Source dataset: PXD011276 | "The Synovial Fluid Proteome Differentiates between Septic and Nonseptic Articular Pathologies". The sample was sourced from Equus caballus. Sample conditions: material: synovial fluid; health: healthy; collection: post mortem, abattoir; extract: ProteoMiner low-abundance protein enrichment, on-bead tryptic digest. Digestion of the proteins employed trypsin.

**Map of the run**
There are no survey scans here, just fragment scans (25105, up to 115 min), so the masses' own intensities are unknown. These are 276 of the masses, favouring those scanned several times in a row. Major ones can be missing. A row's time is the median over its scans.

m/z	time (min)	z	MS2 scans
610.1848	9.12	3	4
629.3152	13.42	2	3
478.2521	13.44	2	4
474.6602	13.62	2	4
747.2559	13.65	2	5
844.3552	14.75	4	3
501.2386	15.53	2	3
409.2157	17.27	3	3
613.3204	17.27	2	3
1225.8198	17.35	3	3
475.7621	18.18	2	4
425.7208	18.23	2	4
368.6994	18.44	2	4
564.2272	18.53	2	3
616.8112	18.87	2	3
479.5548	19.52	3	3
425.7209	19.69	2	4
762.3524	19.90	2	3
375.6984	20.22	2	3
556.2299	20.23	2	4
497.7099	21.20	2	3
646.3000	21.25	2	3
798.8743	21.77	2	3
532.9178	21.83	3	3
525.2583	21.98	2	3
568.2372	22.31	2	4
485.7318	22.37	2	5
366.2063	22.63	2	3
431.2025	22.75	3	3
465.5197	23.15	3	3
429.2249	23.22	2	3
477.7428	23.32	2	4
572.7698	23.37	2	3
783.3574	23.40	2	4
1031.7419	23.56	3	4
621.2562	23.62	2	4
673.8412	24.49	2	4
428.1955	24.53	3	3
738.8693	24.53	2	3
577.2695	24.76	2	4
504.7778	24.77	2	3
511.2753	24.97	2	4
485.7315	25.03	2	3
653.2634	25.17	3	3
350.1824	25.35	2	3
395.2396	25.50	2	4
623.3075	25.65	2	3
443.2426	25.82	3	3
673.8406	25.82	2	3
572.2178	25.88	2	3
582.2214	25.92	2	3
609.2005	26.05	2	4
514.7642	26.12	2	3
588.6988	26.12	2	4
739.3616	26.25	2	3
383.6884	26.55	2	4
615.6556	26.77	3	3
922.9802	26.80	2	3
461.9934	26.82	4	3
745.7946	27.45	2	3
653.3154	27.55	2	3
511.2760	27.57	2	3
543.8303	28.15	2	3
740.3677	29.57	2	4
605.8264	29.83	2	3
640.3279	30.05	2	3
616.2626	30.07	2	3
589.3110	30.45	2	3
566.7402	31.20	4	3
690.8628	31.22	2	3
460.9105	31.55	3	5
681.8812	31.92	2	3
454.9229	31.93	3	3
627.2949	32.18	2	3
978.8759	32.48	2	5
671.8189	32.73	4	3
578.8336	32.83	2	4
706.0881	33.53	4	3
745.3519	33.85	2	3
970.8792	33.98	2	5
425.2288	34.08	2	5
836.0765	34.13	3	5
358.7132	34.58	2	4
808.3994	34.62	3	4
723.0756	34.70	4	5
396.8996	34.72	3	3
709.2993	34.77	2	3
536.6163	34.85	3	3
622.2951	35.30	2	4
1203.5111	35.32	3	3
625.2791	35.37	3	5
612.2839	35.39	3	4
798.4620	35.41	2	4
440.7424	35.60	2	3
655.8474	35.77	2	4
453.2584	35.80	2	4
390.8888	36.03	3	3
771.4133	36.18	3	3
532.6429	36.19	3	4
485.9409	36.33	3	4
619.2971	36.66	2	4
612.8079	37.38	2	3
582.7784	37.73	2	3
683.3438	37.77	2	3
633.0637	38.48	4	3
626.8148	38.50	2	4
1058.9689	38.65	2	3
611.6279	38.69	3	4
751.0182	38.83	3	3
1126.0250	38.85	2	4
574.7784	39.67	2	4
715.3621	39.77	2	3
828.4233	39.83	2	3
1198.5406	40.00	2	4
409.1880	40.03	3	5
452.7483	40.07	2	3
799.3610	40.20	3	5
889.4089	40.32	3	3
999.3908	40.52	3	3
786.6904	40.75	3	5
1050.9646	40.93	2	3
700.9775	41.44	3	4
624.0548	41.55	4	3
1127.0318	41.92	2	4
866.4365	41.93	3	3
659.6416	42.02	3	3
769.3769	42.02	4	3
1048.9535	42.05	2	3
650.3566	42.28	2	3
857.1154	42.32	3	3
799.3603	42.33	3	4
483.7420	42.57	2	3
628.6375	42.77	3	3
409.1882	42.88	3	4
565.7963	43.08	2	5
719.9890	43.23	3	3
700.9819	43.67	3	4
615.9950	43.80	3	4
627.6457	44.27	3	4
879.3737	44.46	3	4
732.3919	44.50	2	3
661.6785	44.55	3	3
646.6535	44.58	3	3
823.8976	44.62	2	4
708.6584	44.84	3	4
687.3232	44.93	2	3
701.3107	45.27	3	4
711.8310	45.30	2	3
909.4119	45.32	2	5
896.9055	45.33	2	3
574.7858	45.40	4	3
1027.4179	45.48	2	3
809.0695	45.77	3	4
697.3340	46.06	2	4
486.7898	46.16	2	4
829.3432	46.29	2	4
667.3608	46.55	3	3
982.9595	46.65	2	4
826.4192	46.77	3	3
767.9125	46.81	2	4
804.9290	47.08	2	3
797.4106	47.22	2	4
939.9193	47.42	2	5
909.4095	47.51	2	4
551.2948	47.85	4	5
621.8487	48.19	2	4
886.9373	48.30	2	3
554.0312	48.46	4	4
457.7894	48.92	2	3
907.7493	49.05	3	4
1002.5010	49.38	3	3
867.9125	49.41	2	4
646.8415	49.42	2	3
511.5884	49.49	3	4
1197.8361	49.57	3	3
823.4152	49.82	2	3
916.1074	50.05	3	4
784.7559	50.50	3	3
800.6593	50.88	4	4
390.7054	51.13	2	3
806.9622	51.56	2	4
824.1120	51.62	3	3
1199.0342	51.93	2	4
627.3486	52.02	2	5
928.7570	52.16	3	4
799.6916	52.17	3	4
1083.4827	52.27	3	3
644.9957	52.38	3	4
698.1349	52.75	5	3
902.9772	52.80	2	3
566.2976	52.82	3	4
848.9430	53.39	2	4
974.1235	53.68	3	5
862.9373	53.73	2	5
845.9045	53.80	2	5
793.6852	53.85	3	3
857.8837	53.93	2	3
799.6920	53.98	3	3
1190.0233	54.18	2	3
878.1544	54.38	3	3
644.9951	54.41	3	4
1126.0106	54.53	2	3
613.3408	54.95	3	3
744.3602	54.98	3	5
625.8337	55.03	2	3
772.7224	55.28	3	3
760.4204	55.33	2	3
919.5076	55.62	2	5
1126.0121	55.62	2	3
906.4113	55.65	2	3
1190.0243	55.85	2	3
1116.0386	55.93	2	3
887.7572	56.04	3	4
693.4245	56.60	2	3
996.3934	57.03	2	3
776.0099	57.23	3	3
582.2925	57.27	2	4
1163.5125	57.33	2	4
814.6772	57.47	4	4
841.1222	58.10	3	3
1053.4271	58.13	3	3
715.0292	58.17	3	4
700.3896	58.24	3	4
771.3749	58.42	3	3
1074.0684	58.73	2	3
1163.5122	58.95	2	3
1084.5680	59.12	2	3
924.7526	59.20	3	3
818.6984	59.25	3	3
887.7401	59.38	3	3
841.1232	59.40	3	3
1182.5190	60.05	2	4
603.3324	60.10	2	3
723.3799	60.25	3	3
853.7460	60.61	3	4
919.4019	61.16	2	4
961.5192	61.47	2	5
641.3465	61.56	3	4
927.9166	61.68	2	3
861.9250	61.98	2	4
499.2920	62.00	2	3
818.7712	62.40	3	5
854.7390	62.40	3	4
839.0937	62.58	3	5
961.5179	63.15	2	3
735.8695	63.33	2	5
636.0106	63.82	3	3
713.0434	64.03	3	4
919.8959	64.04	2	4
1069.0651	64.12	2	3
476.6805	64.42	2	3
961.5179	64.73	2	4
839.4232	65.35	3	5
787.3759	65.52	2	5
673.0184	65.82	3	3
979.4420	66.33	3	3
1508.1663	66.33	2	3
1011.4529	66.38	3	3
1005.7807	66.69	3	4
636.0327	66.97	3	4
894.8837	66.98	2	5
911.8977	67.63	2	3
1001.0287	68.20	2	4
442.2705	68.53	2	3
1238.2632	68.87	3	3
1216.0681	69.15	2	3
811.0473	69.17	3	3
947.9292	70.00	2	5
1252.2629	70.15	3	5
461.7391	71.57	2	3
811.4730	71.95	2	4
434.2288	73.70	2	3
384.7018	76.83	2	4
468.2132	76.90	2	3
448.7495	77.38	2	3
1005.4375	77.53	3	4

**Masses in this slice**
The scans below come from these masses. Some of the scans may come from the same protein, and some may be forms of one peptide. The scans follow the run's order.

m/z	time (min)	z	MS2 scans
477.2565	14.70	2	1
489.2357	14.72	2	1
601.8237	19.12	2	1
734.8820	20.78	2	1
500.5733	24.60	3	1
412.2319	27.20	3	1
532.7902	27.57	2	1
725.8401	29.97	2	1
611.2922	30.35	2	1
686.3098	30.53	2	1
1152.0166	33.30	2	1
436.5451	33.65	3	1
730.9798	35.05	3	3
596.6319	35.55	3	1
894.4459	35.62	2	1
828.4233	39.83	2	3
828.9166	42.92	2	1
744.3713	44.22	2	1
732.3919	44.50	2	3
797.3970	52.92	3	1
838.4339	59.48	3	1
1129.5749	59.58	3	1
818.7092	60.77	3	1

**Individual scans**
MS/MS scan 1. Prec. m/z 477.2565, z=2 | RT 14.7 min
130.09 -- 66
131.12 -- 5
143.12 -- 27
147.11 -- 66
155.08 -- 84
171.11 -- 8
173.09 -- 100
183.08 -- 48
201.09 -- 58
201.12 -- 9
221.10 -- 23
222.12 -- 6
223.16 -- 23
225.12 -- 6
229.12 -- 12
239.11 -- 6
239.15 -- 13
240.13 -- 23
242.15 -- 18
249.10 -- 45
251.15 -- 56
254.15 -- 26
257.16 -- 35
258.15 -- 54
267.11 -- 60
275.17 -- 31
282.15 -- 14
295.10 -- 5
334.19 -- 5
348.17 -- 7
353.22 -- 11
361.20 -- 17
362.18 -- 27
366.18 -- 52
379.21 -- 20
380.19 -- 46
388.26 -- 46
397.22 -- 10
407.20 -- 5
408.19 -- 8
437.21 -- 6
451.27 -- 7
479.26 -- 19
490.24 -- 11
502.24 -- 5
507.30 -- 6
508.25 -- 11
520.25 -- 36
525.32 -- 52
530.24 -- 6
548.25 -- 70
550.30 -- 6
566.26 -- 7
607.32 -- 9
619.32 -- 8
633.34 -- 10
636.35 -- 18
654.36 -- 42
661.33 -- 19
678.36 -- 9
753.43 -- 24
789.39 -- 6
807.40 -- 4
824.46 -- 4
Annotated peaks:
- 147.11: y1
- 275.17: y2
- 388.26: y3
- 525.32: y4
- 654.36: y5
- 753.43: y6
- 824.46: y7
- 201.09: b2
- 566.26: b5
- 807.40: b7
- 130.09: y1-NH3
- 257.16: y2-H2O
- 258.15: y2-NH3
- 507.30: y4-H2O
- 636.35: y5-H2O
- 183.08: b2-H2O
- 282.15: b3-H2O
- 548.25: b5-H2O
- 661.33: b6-H2O
- 789.39: b7-H2O
- 173.09: a2
- 143.12: int(AV-CO)
- 171.11: int(AV)
- 201.12: int(VE-CO)
- 223.16: int(HL-CO)
- 229.12: int(VE)
- 239.11: int(EH-CO)
- 242.15: int(LQ)
- 249.10: int(EH-H2O)
- 251.15: int(HL)
- 267.11: int(EH)
- 348.17: int(VEH-H2O)
- 362.18: int(EHL-H2O)
- 366.18: int(VEH)
- 379.21: int(HLQ)
- 380.19: int(EHL)
- 437.21: int(AVEH)
- 479.26: int(VEHL)
- 508.25: int(EHLQ)
Peptide: EAVEHLQK
Reliability: 0.99
Runners-up: none in contention
Source protein: Apolipoprotein A-IV (APOA4, A0A5F5PEE6)

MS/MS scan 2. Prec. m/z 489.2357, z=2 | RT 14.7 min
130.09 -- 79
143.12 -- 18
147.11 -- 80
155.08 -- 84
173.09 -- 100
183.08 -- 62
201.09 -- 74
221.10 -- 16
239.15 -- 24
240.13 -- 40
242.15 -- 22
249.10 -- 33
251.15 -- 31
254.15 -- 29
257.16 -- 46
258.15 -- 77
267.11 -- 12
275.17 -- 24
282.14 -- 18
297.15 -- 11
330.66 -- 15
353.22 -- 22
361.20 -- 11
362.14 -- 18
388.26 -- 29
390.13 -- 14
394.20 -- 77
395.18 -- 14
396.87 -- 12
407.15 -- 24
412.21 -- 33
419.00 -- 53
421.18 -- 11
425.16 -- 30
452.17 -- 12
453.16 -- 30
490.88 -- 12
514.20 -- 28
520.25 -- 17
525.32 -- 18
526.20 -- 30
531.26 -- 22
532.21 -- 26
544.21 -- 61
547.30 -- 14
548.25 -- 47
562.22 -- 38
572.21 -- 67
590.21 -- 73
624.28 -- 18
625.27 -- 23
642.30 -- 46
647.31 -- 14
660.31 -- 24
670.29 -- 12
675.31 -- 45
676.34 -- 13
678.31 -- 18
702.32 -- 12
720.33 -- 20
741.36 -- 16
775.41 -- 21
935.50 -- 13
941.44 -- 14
Against scan 1, the neutral mass is about 23.96 Da heavier. Recurring here: scan 1's b2, y1, y2, y3 and y4. Shifted by that mass: scan 1's b5 to 590.21, y5 to 678.31.
Annotated peaks:
- 147.11: y1
- 275.17: y2
- 388.26: y3
- 525.32: y4
- 678.31: y5
- 201.09: b2
- 453.16: b4
- 590.21: b5
- 130.09: y1-NH3
- 257.16: y2-H2O
- 258.15: y2-NH3
- 660.31: y5-H2O
- 330.66: y5-H2O++
- 183.08: b2-H2O
- 282.14: b3-H2O
- 572.21: b5-H2O
- 173.09: a2
- 425.16: a4
- 562.22: a5
- 390.13: int(VE[Cation:Al]H)
- 532.21: int(E[Cation:Al]HLQ)
Peptide: EAVEHLQK with an aluminium ion in place of three protons (+23.958 Da) (unlocalised)
Reliability: 0.90
Runners-up: none in contention
Source protein: Apolipoprotein A-IV (APOA4, A0A5F5PEE6)

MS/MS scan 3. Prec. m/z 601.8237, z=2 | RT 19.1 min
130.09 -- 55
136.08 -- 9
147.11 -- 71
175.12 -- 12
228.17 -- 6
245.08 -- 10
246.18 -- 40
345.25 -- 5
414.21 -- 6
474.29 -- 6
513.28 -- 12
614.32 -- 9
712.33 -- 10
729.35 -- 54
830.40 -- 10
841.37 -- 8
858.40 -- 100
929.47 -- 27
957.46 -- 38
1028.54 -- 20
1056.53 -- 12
Annotated peaks:
- 147.11: y1
- 246.18: y2
- 345.25: y3
- 474.29: y4
- 414.21: b3
- 513.28: b4
- 614.32: b5
- 729.35: b6
- 858.40: b7
- 957.46: b8
- 1056.53: b9
- 130.09: y1-NH3
- 228.17: y2-H2O
- 712.33: b6-NH3
- 841.37: b7-NH3
- 830.40: a7
- 929.47: a8
- 1028.54: a9
- 245.08: int(DE)
Peptide: RQEVTDEVVK
Reliability: 0.99
Runners-up: none in contention
Source protein: Tryptophan--tRNA ligase, cytoplasmic (WARS1, A0A9L0R368)

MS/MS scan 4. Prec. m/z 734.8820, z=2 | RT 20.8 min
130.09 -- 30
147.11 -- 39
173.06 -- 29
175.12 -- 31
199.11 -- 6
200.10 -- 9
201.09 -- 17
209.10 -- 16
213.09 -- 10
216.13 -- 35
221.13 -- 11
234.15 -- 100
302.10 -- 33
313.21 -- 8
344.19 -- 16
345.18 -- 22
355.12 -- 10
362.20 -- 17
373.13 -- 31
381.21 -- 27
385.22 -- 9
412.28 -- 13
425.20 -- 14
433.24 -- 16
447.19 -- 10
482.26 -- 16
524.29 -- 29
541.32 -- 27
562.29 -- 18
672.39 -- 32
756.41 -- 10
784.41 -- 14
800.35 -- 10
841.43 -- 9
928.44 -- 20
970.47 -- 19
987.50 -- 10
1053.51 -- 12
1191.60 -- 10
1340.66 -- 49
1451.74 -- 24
Annotated peaks:
- 147.11: y1
- 234.15: y2
- 381.21: y3
- 482.26: y4
- 928.44: y8
- 313.21: b2
- 412.28: b3
- 541.32: b4
- 987.50: b8
- 130.09: y1-NH3
- 216.13: y2-H2O
- 524.29: b4-NH3
- 784.41: b6-NH3
- 841.43: b7-NH3
- 970.47: b8-NH3
- 385.22: int(RVE)
- 447.19: int(EPYG)
Peptide: RRVEPYGETFSK
Reliability: 0.99
Runners-up: none in contention
Source protein: Apolipoprotein A-IV (APOA4, A0A5F5PEE6)

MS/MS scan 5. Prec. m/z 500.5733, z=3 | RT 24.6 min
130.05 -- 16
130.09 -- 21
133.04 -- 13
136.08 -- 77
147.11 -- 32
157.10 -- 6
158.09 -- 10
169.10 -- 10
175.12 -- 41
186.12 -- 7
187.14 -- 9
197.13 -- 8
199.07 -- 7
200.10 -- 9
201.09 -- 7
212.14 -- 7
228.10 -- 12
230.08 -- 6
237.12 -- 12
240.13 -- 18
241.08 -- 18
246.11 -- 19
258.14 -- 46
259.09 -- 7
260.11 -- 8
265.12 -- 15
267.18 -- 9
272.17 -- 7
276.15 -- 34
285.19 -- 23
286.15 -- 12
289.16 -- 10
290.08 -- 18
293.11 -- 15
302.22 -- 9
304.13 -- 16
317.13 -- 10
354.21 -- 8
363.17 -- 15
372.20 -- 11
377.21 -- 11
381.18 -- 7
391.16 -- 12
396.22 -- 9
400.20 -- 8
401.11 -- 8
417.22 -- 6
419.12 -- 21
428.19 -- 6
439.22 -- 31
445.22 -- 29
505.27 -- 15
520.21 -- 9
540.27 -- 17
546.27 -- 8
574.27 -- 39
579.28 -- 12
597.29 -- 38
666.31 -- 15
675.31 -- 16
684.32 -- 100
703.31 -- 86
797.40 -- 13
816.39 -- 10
Annotated peaks:
- 147.11: y1
- 276.15: y2
- 439.22: y3
- 540.27: y4
- 597.29: y5
- 684.32: y6
- 797.40: y7
- 186.12: b2
- 285.19: b3
- 445.22: b4
- 574.27: b5
- 703.31: b6
- 816.39: b7
- 130.09: y1-NH3
- 258.14: y2-H2O
- 579.28: y5-H2O
- 666.31: y6-H2O
- 169.10: b2-NH3
- 267.18: b3-H2O
- 428.19: b4-NH3
- 546.27: a5
- 675.31: a6
- 157.10: int(GV)
- 228.10: int(SGT-H2O)
- 237.12: int(TY-CO)
- 241.08: int(EE-H2O)
- 246.11: int(SGT)
- 259.09: int(EE)
- 260.11: int(VC[Carbamidomethyl])
- 265.12: int(TY)
- 290.08: int(C[Carbamidomethyl]E)
- 293.11: int(YE)
- 317.13: int(GVC[Carbamidomethyl])
- 401.11: int(C[Carbamidomethyl]EE-H2O)
- 419.12: int(C[Carbamidomethyl]EE)
- 133.04: immonium C(cam)
- 136.08: immonium Y
Peptide: KGVC[Carbamidomethyl]EEISGTYEK
Reliability: 0.99
Runners-up: none in contention
Source protein: Protein AMBP (AMBP, A0A5F5PEG5)

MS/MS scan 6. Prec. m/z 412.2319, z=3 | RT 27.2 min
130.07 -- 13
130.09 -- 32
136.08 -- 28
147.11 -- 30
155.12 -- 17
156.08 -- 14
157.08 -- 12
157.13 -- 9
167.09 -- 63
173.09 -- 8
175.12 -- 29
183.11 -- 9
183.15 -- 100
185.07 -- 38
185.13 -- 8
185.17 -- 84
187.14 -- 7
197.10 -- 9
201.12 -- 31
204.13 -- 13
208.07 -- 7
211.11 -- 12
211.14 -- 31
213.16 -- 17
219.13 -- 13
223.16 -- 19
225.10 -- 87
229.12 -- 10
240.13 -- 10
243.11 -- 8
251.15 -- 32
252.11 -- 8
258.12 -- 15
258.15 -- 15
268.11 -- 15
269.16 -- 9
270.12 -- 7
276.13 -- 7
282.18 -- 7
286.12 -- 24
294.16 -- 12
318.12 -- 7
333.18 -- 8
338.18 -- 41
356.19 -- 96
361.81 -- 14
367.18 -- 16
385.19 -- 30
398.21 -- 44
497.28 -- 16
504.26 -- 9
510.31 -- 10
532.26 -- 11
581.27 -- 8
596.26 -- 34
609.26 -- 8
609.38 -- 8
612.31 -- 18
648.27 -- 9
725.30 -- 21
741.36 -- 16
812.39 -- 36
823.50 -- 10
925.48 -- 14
Annotated peaks:
- 147.11: y1
- 204.13: y2
- 398.21: y3
- 497.28: y4
- 612.31: y5
- 741.36: y6
- 812.39: y7
- 925.48: y8
- 213.16: b2
- 130.09: y1-NH3
- 185.17: a2
- 282.18: int(PLA)
Peptide: LVPLAEDVH[Carbamidomethyl]GK
Reliability: 0.75
Runners-up: another sequence or form, 0.25
Source protein: Apolipoprotein A-IV (APOA4, A0A5F5PEE6), if the peptide is right

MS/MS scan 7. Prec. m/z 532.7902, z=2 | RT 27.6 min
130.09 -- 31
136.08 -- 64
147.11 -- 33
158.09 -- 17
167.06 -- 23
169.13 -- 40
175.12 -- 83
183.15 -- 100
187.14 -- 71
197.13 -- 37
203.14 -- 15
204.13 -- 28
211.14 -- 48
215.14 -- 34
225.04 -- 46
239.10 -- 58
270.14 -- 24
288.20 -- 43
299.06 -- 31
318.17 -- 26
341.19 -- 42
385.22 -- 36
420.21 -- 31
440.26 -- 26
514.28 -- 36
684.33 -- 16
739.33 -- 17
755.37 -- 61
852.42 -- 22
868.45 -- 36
Annotated peaks:
- 147.11: y1
- 204.13: y2
- 341.19: y3
- 440.26: y4
- 684.33: y6
- 755.37: y7
- 868.45: y8
- 197.13: b2
- 130.09: y1-NH3
- 169.13: a2
Peptide: VPLAEDVHGK
Reliability: 0.99
Runners-up: none in contention
Source protein: Apolipoprotein A-IV (APOA4, A0A5F5PEE6)

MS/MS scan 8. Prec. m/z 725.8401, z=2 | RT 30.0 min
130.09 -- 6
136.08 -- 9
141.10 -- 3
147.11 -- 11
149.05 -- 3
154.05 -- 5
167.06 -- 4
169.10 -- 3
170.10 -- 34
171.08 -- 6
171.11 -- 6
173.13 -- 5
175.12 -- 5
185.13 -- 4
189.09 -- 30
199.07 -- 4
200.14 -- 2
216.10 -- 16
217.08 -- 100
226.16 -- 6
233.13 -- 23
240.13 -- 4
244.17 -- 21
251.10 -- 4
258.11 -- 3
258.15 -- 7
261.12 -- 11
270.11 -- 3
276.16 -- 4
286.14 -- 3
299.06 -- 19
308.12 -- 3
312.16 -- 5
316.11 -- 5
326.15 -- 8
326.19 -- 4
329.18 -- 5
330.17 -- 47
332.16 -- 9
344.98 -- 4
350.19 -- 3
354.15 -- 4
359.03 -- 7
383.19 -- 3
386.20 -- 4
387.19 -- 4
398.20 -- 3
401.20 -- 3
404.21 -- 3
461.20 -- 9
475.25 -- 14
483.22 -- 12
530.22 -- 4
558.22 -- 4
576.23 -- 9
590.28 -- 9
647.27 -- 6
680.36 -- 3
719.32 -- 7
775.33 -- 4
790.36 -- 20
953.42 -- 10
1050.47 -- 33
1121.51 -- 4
Annotated peaks:
- 147.11: y1
- 276.16: y2
- 404.21: y3
- 475.25: y4
- 590.28: y5
- 719.32: y6
- 790.36: y7
- 953.42: y8
- 1050.47: y9
- 1121.51: y10
- 217.08: b2
- 330.17: b3
- 401.20: b4
- 130.09: y1-NH3
- 258.15: y2-H2O
- 386.20: y3-H2O
- 387.19: y3-NH3
- 199.07: b2-H2O
- 312.16: b3-H2O
- 383.19: b4-H2O
- 189.09: a2
- 141.10: int(AP-CO)
- 169.10: int(AP)
- 185.13: int(LA)
- 233.13: int(PY-CO)
- 258.11: int(QE)
- 261.12: int(PY)
- 316.11: int(AED)
- 332.16: int(APY)
- 461.20: int(PYAE)
- 576.23: int(PYAED)
- 647.27: int(PYAEDA)
- 136.08: immonium Y
Peptide: SQ[Deamidated]LAPYAEDAQEK
Reliability: 0.98
Runners-up: none in contention
Source protein: Apolipoprotein A-IV (APOA4, A0A5F5PEE6)

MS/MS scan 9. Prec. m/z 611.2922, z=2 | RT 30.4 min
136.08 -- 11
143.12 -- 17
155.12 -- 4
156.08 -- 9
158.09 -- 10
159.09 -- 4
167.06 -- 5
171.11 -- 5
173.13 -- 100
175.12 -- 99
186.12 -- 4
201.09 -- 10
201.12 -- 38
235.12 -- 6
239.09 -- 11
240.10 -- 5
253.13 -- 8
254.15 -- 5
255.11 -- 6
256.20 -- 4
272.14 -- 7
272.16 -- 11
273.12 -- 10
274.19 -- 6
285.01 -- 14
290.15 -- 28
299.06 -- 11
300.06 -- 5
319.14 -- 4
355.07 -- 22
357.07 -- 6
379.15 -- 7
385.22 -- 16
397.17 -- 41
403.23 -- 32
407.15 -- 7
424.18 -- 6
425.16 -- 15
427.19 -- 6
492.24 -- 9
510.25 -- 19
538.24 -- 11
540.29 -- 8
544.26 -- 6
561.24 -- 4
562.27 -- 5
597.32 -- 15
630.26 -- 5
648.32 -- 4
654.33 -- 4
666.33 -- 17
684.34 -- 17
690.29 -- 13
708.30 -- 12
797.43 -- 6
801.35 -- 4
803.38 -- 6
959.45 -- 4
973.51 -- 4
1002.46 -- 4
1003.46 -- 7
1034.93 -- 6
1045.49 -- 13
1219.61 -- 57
Annotated peaks:
- 175.12: y1
- 290.15: y2
- 403.23: y3
- 540.29: y4
- 684.34: y6
- 797.43: y7
- 201.12: b2
- 272.16: b3
- 425.16: b4
- 538.24: b5
- 158.09: y1-NH3
- 272.14: y2-H2O
- 273.12: y2-NH3
- 385.22: y3-H2O
- 666.33: y6-H2O
- 1003.46: y9-H2O
- 254.15: b3-H2O
- 407.15: b4-H2O
- 801.35: b8-H2O
- 173.13: a2
- 397.17: a4
- 510.25: a5
Peptide: SLAELSGHLDR and an aluminium ion in place of three protons (+23.958 Da), position not fixed by the fragments
Reliability: 0.90
Runners-up: none in contention
Source protein: Apolipoprotein A-IV (APOA4, A0A5F5PEE6)

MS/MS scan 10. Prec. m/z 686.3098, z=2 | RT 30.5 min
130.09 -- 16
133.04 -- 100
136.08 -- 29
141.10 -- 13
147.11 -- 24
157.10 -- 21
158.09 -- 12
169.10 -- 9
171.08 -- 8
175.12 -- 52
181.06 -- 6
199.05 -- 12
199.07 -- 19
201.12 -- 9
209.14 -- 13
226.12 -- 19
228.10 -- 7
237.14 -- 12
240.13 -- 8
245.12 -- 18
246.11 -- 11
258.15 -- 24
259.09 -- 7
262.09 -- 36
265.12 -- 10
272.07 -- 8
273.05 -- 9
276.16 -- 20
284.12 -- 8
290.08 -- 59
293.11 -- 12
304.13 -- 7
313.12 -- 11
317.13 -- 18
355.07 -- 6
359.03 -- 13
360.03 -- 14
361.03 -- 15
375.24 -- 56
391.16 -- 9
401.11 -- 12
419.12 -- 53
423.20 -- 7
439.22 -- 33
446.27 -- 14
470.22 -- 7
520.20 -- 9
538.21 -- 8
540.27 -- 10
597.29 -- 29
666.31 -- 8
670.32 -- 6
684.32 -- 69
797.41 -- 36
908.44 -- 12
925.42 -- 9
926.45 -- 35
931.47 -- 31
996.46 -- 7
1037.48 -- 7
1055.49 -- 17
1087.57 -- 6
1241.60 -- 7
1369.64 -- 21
Compared with scan 5, this peptide measures about 128.09 Da lighter. Shared peaks include scan 5's y1, y2, y3, y4, y5, y6 and y7. Moved by the same mass: scan 5's b3 to 157.10 (b2 here), b4 to 317.13 (b3 here).
Annotated peaks:
- 147.11: y1
- 276.16: y2
- 439.22: y3
- 540.27: y4
- 597.29: y5
- 684.32: y6
- 797.41: y7
- 926.45: y8
- 1055.49: y9
- 157.10: b2
- 317.13: b3
- 130.09: y1-NH3
- 258.15: y2-H2O
- 666.31: y6-H2O
- 908.44: y8-H2O
- 1037.48: y9-H2O
- 228.10: int(SGT-H2O)
- 246.11: int(SGT)
- 401.11: int(C[Carbamidomethyl]EE-H2O)
- 419.12: int(C[Carbamidomethyl]EE)
- 133.04: immonium C(cam)
- 136.08: immonium Y
Peptide: GVC[Carbamidomethyl]EEISGTYEK
Reliability: 0.99
Runners-up: none in contention
Source protein: Protein AMBP (AMBP, A0A5F5PEG5)

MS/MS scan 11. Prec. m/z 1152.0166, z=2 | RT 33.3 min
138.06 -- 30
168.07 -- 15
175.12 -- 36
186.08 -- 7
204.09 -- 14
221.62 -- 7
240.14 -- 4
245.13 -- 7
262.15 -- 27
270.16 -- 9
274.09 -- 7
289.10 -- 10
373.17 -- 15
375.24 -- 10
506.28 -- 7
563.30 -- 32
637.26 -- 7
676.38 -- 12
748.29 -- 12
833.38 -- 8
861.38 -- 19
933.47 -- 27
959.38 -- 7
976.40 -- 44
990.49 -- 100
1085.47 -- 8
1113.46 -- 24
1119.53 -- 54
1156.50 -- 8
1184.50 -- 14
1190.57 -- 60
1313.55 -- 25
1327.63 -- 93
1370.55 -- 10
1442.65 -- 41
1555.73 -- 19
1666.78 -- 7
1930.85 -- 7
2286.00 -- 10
Annotated peaks:
- 175.12: y1
- 262.15: y2
- 375.24: y3
- 506.28: y4
- 563.30: y5
- 676.38: y6
- 933.47: y8
- 990.49: y9
- 1119.53: y10
- 1190.57: y11
- 1327.63: y12
- 1442.65: y13
- 1555.73: y14
- 1930.85: y17
- 373.17: b3
- 748.29: b6
- 861.38: b7
- 976.40: b8
- 1113.46: b9
- 1184.50: b10
- 1313.55: b11
- 1370.55: b12
- 245.13: y2-NH3
- 1666.78: y15-NH3
- 240.14: b2-H2O
- 959.38: b8-NH3
- 833.38: a7
- 1085.47: a9
- 1156.50: a10
- 289.10: int(C[Carbamidomethyl]Q)
Peptide: KEDSC[Carbamidomethyl]QLDHAEGPC[Carbamidomethyl]LGMISR
Reliability: 0.99
Runners-up: none in contention
Source protein: Protein AMBP (AMBP, A0A5F5PEG5)

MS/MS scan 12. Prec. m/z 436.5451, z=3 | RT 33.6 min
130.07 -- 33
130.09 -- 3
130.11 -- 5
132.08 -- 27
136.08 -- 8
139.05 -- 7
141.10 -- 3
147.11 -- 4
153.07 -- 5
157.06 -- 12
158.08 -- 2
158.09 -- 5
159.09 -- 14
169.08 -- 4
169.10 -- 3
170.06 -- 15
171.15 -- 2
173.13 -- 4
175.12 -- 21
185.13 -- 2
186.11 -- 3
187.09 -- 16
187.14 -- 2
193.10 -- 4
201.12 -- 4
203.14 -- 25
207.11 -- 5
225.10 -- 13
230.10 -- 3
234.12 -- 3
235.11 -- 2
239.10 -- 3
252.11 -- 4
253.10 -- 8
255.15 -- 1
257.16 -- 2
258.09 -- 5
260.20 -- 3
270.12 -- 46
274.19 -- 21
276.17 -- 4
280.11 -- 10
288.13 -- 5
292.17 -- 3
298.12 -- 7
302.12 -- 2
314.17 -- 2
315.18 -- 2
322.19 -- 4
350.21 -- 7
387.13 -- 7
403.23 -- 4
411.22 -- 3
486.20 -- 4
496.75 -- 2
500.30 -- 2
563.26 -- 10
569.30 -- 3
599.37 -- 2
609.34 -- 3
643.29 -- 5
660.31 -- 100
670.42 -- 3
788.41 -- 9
Annotated peaks:
- 175.12: y1
- 274.19: y2
- 403.23: y3
- 563.26: y4
- 660.31: y5
- 788.41: y6
- 496.75: y8++
- 158.09: y1-NH3
- 257.16: y2-NH3
- 643.29: y5-NH3
- 298.12: b2-H2O
- 288.13: a2
- 387.13: int(PC[Carbamidomethyl]E)
- 486.20: int(PC[Carbamidomethyl]EV)
- 159.09: immonium W
Peptide: EWGFKPC[Carbamidomethyl]EVR
Reliability: 0.99
Runners-up: none in contention
Source protein: Guanine deaminase (GDA, A0A9L0RZV4)

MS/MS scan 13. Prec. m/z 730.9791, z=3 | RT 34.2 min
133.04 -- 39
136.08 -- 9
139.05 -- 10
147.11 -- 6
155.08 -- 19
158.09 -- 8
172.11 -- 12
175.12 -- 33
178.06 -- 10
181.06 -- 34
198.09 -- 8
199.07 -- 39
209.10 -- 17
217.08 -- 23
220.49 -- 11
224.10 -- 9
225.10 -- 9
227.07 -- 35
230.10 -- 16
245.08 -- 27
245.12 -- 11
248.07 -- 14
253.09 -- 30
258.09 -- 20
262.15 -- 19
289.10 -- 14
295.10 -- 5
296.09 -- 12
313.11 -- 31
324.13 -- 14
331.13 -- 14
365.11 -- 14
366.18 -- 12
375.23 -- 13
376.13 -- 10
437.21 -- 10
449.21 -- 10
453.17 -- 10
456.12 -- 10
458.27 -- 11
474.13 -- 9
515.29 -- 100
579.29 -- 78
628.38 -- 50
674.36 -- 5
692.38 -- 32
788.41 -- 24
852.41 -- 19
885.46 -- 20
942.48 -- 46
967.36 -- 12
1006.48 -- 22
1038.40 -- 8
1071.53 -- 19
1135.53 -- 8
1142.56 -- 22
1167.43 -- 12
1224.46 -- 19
Relative to scan 11, the neutral mass is about 112.10 Da lighter. Recurring here: scan 11's y1, y2 and y3.
Annotated peaks:
- 175.12: y1
- 262.15: y2
- 375.23: y3
- 579.29: y5
- 692.38: y6
- 852.41: y7
- 1006.48: y9
- 1135.53: y10
- 245.08: b2
- 158.09: y1-NH3
- 245.12: y2-NH3
- 458.27: y4-CH4SO
- 515.29: y5-CH4SO
- 628.38: y6-CH4SO
- 674.36: y6-H2O
- 788.41: y7-CH4SO
- 885.46: y8-CH4SO
- 942.48: y9-CH4SO
- 1071.53: y10-CH4SO
- 1142.56: y11-CH4SO
- 227.07: b2-H2O
- 474.13: b4-H2O
- 967.36: b8-H2O
- 1038.40: b9-H2O
- 1167.43: b10-H2O
- 1224.46: b11-H2O
- 217.08: a2
- 324.13: int(DHA)
- 366.18: int(LDH)
- 376.13: int(SC[Carbamidomethyl]Q)
- 437.21: int(LDHA)
- 453.17: int(DHAE)
- 133.04: immonium C(cam)
Peptide: EDSC[Carbamidomethyl]QLDHAEGPC[Carbamidomethyl]LGM[Oxidation]ISR
Reliability: 0.99
Runners-up: none in contention
Source protein: Protein AMBP (AMBP, A0A5F5PEG5)

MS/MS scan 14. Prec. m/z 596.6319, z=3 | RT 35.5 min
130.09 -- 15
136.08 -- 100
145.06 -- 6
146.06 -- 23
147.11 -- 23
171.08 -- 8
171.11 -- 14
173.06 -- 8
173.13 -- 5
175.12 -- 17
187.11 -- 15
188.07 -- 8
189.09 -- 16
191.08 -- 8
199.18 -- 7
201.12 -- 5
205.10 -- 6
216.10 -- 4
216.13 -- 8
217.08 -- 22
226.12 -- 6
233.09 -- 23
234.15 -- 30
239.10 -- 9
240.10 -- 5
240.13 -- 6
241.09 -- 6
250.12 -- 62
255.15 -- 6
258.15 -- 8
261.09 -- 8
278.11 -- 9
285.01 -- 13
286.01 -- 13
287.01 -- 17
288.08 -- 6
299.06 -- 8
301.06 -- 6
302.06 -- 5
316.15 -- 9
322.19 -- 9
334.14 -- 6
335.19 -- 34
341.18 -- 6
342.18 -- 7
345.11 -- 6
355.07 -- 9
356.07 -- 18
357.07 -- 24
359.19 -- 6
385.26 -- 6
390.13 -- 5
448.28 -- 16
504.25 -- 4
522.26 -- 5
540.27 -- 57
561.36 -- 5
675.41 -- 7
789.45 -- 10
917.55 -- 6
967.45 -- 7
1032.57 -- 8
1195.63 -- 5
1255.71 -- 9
Annotated peaks:
- 147.11: y1
- 234.15: y2
- 335.19: y3
- 448.28: y4
- 561.36: y5
- 675.41: y6
- 789.45: y7
- 917.55: y8
- 1032.57: y9
- 1195.63: y10
- 278.11: b2
- 130.09: y1-NH3
- 216.13: y2-H2O
- 261.09: b2-NH3
- 250.12: a2
- 171.08: int(TS-H2O)
- 189.09: int(TS)
- 217.08: int(TD)
- 316.15: int(TDV)
- 342.18: int(NNL)
- 136.08: immonium Y
Peptide: NYTDVYDKNNLLTSK
Reliability: 0.99
Runners-up: none in contention
Source protein: Guanine deaminase (GDA, A0A9L0RZV4)

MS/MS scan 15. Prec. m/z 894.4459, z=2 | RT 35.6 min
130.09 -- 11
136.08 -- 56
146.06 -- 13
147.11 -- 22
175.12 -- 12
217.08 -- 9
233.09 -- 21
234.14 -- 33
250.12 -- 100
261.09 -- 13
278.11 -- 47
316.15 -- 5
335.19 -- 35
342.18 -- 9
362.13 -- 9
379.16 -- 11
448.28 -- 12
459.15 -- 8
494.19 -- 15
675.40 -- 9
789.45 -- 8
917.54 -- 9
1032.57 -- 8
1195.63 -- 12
Same neutral mass as scan 14, in a different charge state and at about the same time. Shared peaks include that scan's y2, y3, y4, y6, y7, y8, y9 and y10.
Annotated peaks:
- 147.11: y1
- 234.14: y2
- 335.19: y3
- 448.28: y4
- 675.40: y6
- 789.45: y7
- 917.54: y8
- 1032.57: y9
- 1195.63: y10
- 278.11: b2
- 379.16: b3
- 494.19: b4
- 130.09: y1-NH3
- 261.09: b2-NH3
- 362.13: b3-NH3
- 250.12: a2
- 217.08: int(TD)
- 316.15: int(TDV)
- 342.18: int(NNL)
- 136.08: immonium Y
Peptide: NYTDVYDKNNLLTSK
Reliability: 0.99
Runners-up: none in contention
Source protein: Guanine deaminase (GDA, A0A9L0RZV4)

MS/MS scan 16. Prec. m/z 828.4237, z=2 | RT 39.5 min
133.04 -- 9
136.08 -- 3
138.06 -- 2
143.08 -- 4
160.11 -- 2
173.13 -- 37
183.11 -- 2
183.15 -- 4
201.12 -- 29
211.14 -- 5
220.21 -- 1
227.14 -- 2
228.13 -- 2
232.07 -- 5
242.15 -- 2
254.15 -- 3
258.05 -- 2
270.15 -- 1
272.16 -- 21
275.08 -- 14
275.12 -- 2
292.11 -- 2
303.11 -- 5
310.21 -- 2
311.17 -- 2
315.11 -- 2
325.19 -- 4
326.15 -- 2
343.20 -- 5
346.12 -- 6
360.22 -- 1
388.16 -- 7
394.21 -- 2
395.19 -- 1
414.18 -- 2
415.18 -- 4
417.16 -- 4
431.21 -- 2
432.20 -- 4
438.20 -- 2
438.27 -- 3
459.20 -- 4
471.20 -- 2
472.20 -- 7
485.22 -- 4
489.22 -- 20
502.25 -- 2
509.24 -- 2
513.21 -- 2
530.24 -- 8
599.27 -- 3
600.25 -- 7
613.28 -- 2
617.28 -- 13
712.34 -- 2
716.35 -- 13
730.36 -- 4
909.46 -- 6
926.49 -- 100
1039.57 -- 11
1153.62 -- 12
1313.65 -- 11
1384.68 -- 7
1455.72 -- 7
Annotated peaks:
- 432.20: y3
- 489.22: y4
- 716.35: y6
- 926.49: y8
- 1153.62: y10
- 1313.65: y11
- 1384.68: y12
- 1455.72: y13
- 201.12: b2
- 272.16: b3
- 343.20: b4
- 730.36: b7
- 1039.57: b10
- 415.18: y3-NH3
- 472.20: y4-NH3
- 909.46: y8-NH3
- 183.11: b2-H2O
- 254.15: b3-H2O
- 325.19: b4-H2O
- 485.22: b5-H2O
- 712.34: b7-H2O
- 173.13: a2
- 143.08: int(AA)
- 183.15: int(LP-CO)
- 211.14: int(LP)
- 228.13: int(NL)
- 232.07: int(AC[Carbamidomethyl])
- 242.15: int(VAA)
- 275.08: int(C[Carbamidomethyl]N)
- 303.11: int(AAC[Carbamidomethyl])
- 310.21: int(PIV)
- 315.11: int(GPC[Carbamidomethyl])
- 346.12: int(AC[Carbamidomethyl]N)
- 388.16: int(C[Carbamidomethyl]NL)
- 417.16: int(AAC[Carbamidomethyl]N)
- 438.27: int(NLPI)
- 459.20: int(AC[Carbamidomethyl]NL)
- 133.04: immonium C(cam)
Peptide: TVAAC[Carbamidomethyl]NLPIVQGPC[Carbamidomethyl]R
Reliability: 0.99
Runners-up: none in contention
Source protein: Protein AMBP (AMBP, A0A5F5PEG5)

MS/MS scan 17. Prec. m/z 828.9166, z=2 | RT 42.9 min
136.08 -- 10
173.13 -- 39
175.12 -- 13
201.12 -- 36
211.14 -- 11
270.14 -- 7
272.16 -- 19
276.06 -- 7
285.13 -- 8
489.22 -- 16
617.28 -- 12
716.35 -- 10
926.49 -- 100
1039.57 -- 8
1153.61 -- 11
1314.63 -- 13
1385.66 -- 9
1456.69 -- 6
Compared with scan 16, this peptide measures about 0.99 Da heavier. Shared peaks include that scan's b2, b3, y4, y6 and y8. Shifted by that mass: that scan's y11 to 1314.63, y12 to 1385.66, y13 to 1456.69.
Annotated peaks:
- 175.12: y1
- 489.22: y4
- 617.28: y5
- 716.35: y6
- 926.49: y8
- 1039.57: y9
- 1314.63: y11
- 1385.66: y12
- 1456.69: y13
- 201.12: b2
- 272.16: b3
- 173.13: a2
- 211.14: int(LP)
- 276.06: int(C[Carbamidomethyl]N[Deamidated])
Peptide: TVAAC[Carbamidomethyl]N[Deamidated]LPIVQGPC[Carbamidomethyl]R
Reliability: 0.98
Runners-up: none in contention
Source protein: Protein AMBP (AMBP, A0A5F5PEG5)

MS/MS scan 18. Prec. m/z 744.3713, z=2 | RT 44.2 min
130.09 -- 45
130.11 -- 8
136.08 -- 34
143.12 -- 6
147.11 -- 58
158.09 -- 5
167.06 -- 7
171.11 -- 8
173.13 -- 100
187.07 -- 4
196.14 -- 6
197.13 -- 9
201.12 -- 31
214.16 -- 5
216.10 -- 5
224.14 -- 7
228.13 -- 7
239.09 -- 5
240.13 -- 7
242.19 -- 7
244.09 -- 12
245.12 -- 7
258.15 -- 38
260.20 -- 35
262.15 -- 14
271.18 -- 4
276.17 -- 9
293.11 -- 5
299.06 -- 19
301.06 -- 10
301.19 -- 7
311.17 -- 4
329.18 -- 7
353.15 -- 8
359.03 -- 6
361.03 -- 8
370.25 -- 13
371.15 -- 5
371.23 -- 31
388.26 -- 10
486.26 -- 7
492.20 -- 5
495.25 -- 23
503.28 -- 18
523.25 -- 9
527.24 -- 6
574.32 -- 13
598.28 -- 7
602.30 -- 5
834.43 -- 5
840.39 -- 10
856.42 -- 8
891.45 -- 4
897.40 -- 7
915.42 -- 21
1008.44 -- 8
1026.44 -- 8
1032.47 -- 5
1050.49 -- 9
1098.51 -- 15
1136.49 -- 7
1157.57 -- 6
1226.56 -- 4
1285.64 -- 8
Annotated peaks:
- 147.11: y1
- 260.20: y2
- 388.26: y3
- 527.24: y4
- 598.28: y5
- 201.12: b2
- 258.15: b3
- 329.18: b4
- 130.09: y1-NH3
- 242.19: y2-H2O
- 370.25: y3-H2O
- 371.23: y3-NH3
- 840.39: y7-H2O
- 240.13: b3-H2O
- 311.17: b4-H2O
- 173.13: a2
- 301.19: a4
- 143.12: int(LG-CO)
- 171.11: int(LG)
- 216.10: int(GAS)
- 136.08: immonium Y
Peptide: SLGASLTPYADQLK with an aluminium ion in place of three protons (+23.958 Da); the site is not settled
Reliability: 0.90
Runners-up: none in contention
Source protein: Apolipoprotein A-IV (APOA4, A0A5F5PEE6)

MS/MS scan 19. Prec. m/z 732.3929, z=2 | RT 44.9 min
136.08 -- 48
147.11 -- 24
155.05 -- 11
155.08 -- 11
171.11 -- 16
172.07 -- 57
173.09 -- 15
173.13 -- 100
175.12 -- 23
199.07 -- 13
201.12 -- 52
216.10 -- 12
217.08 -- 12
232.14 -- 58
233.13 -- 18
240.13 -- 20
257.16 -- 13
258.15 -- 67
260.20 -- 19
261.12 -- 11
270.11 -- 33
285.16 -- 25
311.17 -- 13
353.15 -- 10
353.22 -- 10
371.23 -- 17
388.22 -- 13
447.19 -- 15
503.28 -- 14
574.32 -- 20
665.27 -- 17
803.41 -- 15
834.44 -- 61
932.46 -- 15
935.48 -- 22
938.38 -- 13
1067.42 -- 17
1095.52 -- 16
Relative to scan 18, this peptide measures about 23.96 Da lighter. Recurring here: that scan's b2, b3, y1 and y2. Moved by the same mass: that scan's y4 to 503.28, y5 to 574.32.
Annotated peaks:
- 147.11: y1
- 260.20: y2
- 503.28: y4
- 574.32: y5
- 834.44: y7
- 935.48: y8
- 201.12: b2
- 258.15: b3
- 371.23: y3-NH3
- 240.13: b3-H2O
- 311.17: b4-H2O
- 173.13: a2
- 171.11: int(LG)
- 216.10: int(GAS)
- 233.13: int(PY-CO)
- 261.12: int(PY)
- 447.19: int(PYAD)
- 136.08: immonium Y
Peptide: SLGASLTPYADQLK
Reliability: 0.99
Runners-up: none in contention
Source protein: Apolipoprotein A-IV (APOA4, A0A5F5PEE6)

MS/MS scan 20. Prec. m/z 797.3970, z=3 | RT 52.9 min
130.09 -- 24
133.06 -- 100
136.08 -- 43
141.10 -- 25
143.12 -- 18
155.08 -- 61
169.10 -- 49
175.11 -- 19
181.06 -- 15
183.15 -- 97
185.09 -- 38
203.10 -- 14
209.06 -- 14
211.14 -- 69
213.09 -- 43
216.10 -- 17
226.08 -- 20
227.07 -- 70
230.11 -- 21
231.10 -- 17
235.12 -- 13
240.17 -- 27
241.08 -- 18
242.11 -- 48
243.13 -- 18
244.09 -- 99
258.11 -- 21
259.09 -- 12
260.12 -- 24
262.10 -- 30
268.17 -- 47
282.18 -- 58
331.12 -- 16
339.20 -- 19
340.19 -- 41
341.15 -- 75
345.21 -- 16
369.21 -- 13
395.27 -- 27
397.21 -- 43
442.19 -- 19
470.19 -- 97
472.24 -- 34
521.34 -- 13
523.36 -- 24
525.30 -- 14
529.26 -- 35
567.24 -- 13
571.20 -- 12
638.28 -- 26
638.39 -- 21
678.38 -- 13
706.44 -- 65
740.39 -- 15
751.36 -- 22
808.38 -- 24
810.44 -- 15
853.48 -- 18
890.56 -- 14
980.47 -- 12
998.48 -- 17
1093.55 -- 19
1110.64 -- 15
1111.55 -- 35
Annotated peaks:
- 133.06: y1
- 262.10: y2
- 472.24: y4
- 529.26: y5
- 810.44: y8
- 259.09: b2
- 998.48: b9
- 244.09: y2-H2O
- 241.08: b2-H2O
- 571.20: b5-H2O
- 980.47: b9-H2O
- 1093.55: b10-H2O
- 231.10: a2
- 268.17: int(LGP)
- 282.18: int(PLA)
- 331.12: int(SQD)
- 339.20: int(PALG)
- 340.19: int(PLE)
- 341.15: int(PDQ)
- 395.27: int(PLAL)
- 397.21: int(ALPD)
- 470.19: int(PDQE)
- 567.24: int(PDQEP)
- 638.28: int(PDQEPA)
Peptide: EESQDKPLALPDQEPALGPLEN
Reliability: 0.90
Runners-up: none in contention
Source protein: Apolipoprotein A-IV (APOA4, A0A5F5PEE6)
Further peaks fit a co-eluting peptide: TTGIVMDSGDGVTHTVPIYEGYALPHAILR (4+, m/z 796.66): b2 203.10, b3 260.12, y6 706.44, y8 890.56, y10 1110.64

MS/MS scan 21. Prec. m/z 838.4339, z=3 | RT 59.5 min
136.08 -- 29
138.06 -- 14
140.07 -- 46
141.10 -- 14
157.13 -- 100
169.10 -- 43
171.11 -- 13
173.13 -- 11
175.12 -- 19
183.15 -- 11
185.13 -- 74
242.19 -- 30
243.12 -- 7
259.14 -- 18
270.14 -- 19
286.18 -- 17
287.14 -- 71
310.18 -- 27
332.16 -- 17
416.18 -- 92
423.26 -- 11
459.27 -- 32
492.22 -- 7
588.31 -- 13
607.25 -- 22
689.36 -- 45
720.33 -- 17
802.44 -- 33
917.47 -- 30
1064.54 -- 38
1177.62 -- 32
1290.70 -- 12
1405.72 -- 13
Annotated peaks: none made
Peptide: unknown

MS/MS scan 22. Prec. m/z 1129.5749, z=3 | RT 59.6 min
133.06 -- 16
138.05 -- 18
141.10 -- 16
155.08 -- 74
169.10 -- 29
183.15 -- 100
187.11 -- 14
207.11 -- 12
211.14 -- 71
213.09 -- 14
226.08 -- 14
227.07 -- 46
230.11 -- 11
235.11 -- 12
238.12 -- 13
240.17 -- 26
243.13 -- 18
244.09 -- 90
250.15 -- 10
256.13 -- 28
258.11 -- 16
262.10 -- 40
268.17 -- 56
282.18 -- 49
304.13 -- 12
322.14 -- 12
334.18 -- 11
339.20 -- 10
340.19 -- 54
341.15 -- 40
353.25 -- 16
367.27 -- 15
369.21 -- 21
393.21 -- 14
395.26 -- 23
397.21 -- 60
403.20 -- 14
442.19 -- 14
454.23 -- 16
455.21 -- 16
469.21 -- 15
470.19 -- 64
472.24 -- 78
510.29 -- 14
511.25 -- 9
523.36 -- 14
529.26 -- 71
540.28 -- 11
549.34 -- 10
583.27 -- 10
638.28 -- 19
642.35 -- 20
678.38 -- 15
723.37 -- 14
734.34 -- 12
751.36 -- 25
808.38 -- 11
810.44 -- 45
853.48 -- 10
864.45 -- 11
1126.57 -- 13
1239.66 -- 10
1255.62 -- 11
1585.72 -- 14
Compared with scan 20, this peptide measures about 996.53 Da heavier. Recurring here: scan 20's y1, y2, y4, y5 and y8. Shifted by that mass: that scan's b2 to 1255.62 (b11 here).
Annotated peaks:
- 133.06: y1
- 262.10: y2
- 472.24: y4
- 529.26: y5
- 642.35: y6
- 810.44: y8
- 187.11: b2
- 1126.57: b10
- 1255.62: b11
- 244.09: y2-H2O
- 454.23: y4-H2O
- 455.21: y4-NH3
- 511.25: y5-H2O
- 169.10: b2-H2O
- 256.13: b3-H2O
- 403.20: b4-H2O
- 268.17: int(LGP)
- 282.18: int(PLA)
- 304.13: int(SSF-H2O)
- 322.14: int(SSF)
- 339.20: int(PALG)
- 340.19: int(PLE)
- 341.15: int(PDQ)
- 395.26: int(PLAL)
- 397.21: int(ALPD)
- 469.21: int(SSFF)
- 470.19: int(PDQE)
- 549.34: int(PALGPL)
- 638.28: int(PDQEPA)
Peptide: VSSFFSTLKEESQDKPLALPDQEPALGPLEN
Reliability: 0.90
Runners-up: none in contention
Source protein: Apolipoprotein A-IV (APOA4, A0A5F5PEE6)

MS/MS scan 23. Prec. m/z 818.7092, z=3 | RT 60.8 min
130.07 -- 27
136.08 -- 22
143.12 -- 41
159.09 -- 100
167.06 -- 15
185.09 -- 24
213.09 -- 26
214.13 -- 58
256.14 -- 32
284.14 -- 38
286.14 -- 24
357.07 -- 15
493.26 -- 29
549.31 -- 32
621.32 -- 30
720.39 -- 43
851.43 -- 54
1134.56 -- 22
Annotated peaks:
- 493.26: y5
- 621.32: y6
- 720.39: y7
- 851.43: y8
- 1134.56: y10
- 286.14: b3
- 143.12: a2
- 185.09: int(DP-CO)
- 213.09: int(DP)
- 256.14: int(PW-CO)
- 284.14: int(PW)
- 159.09: immonium W
Peptide: GLDATEAGEDFVDPWMVQTSSAK
Reliability: 0.90
Runners-up: none in contention
Source protein: Tryptophan--tRNA ligase, cytoplasmic (WARS1, A0A9L0R368)

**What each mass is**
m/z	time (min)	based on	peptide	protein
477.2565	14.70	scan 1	EAVEHLQK	APOA4
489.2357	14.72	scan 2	EAVEHLQK + an aluminium ion in place of three protons (+23.958 Da) (site open)	APOA4
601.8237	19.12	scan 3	RQEVTDEVVK	WARS1
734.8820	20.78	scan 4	RRVEPYGETFSK	APOA4
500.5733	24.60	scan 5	KGVC[Carbamidomethyl]EEISGTYEK	AMBP
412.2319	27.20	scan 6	LVPLAEDVH[Carbamidomethyl]GK (uncertain)	APOA4, if the peptide is right
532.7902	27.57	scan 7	VPLAEDVHGK	APOA4
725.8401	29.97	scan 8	SQ[Deamidated]LAPYAEDAQEK	APOA4
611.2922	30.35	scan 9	SLAELSGHLDR, carrying an aluminium ion in place of three protons (+23.958 Da) at an undetermined site	APOA4
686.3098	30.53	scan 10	GVC[Carbamidomethyl]EEISGTYEK	AMBP
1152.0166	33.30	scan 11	KEDSC[Carbamidomethyl]QLDHAEGPC[Carbamidomethyl]LGMISR	AMBP
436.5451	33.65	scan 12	EWGFKPC[Carbamidomethyl]EVR	GDA
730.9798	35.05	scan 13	EDSC[Carbamidomethyl]QLDHAEGPC[Carbamidomethyl]LGM[Oxidation]ISR	AMBP
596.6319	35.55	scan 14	NYTDVYDKNNLLTSK	GDA
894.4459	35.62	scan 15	NYTDVYDKNNLLTSK	GDA
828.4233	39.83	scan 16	TVAAC[Carbamidomethyl]NLPIVQGPC[Carbamidomethyl]R	AMBP
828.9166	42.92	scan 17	TVAAC[Carbamidomethyl]N[Deamidated]LPIVQGPC[Carbamidomethyl]R	AMBP
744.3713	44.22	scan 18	SLGASLTPYADQLK plus an aluminium ion in place of three protons (+23.958 Da), site not determined	APOA4
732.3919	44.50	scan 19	SLGASLTPYADQLK	APOA4
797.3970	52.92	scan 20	EESQDKPLALPDQEPALGPLEN	APOA4
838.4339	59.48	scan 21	not assigned	-
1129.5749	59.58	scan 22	VSSFFSTLKEESQDKPLALPDQEPALGPLEN	APOA4
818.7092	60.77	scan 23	GLDATEAGEDFVDPWMVQTSSAK	WARS1

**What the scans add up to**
- Scans 1, 2, 4, 7, 8, 9, 18, 19, 20 and 22: 8 peptides of Apolipoprotein A-IV (APOA4, A0A5F5PEE6). These scans cover residues 44-51, 174-187, 221-233, 268-277, 288-298, 305-316 and 351-381 of its 381 residues. Scan 6 may belong here too.
- Scans 3 and 23: 2 peptides of Tryptophan--tRNA ligase, cytoplasmic (WARS1, A0A9L0R368). These scans cover residues 69-91 and 444-453 of its 466 residues.
- Scans 5, 10, 11, 13, 16 and 17: 5 peptides of Protein AMBP (AMBP, A0A5F5PEG5). These scans cover residues 88-100, 227-246 and 283-297 of its 352 residues.
- Scans 12, 14 and 15: 2 peptides of Guanine deaminase (GDA, A0A9L0RZV4). These scans cover residues 57-66 and 260-274 of its 465 residues.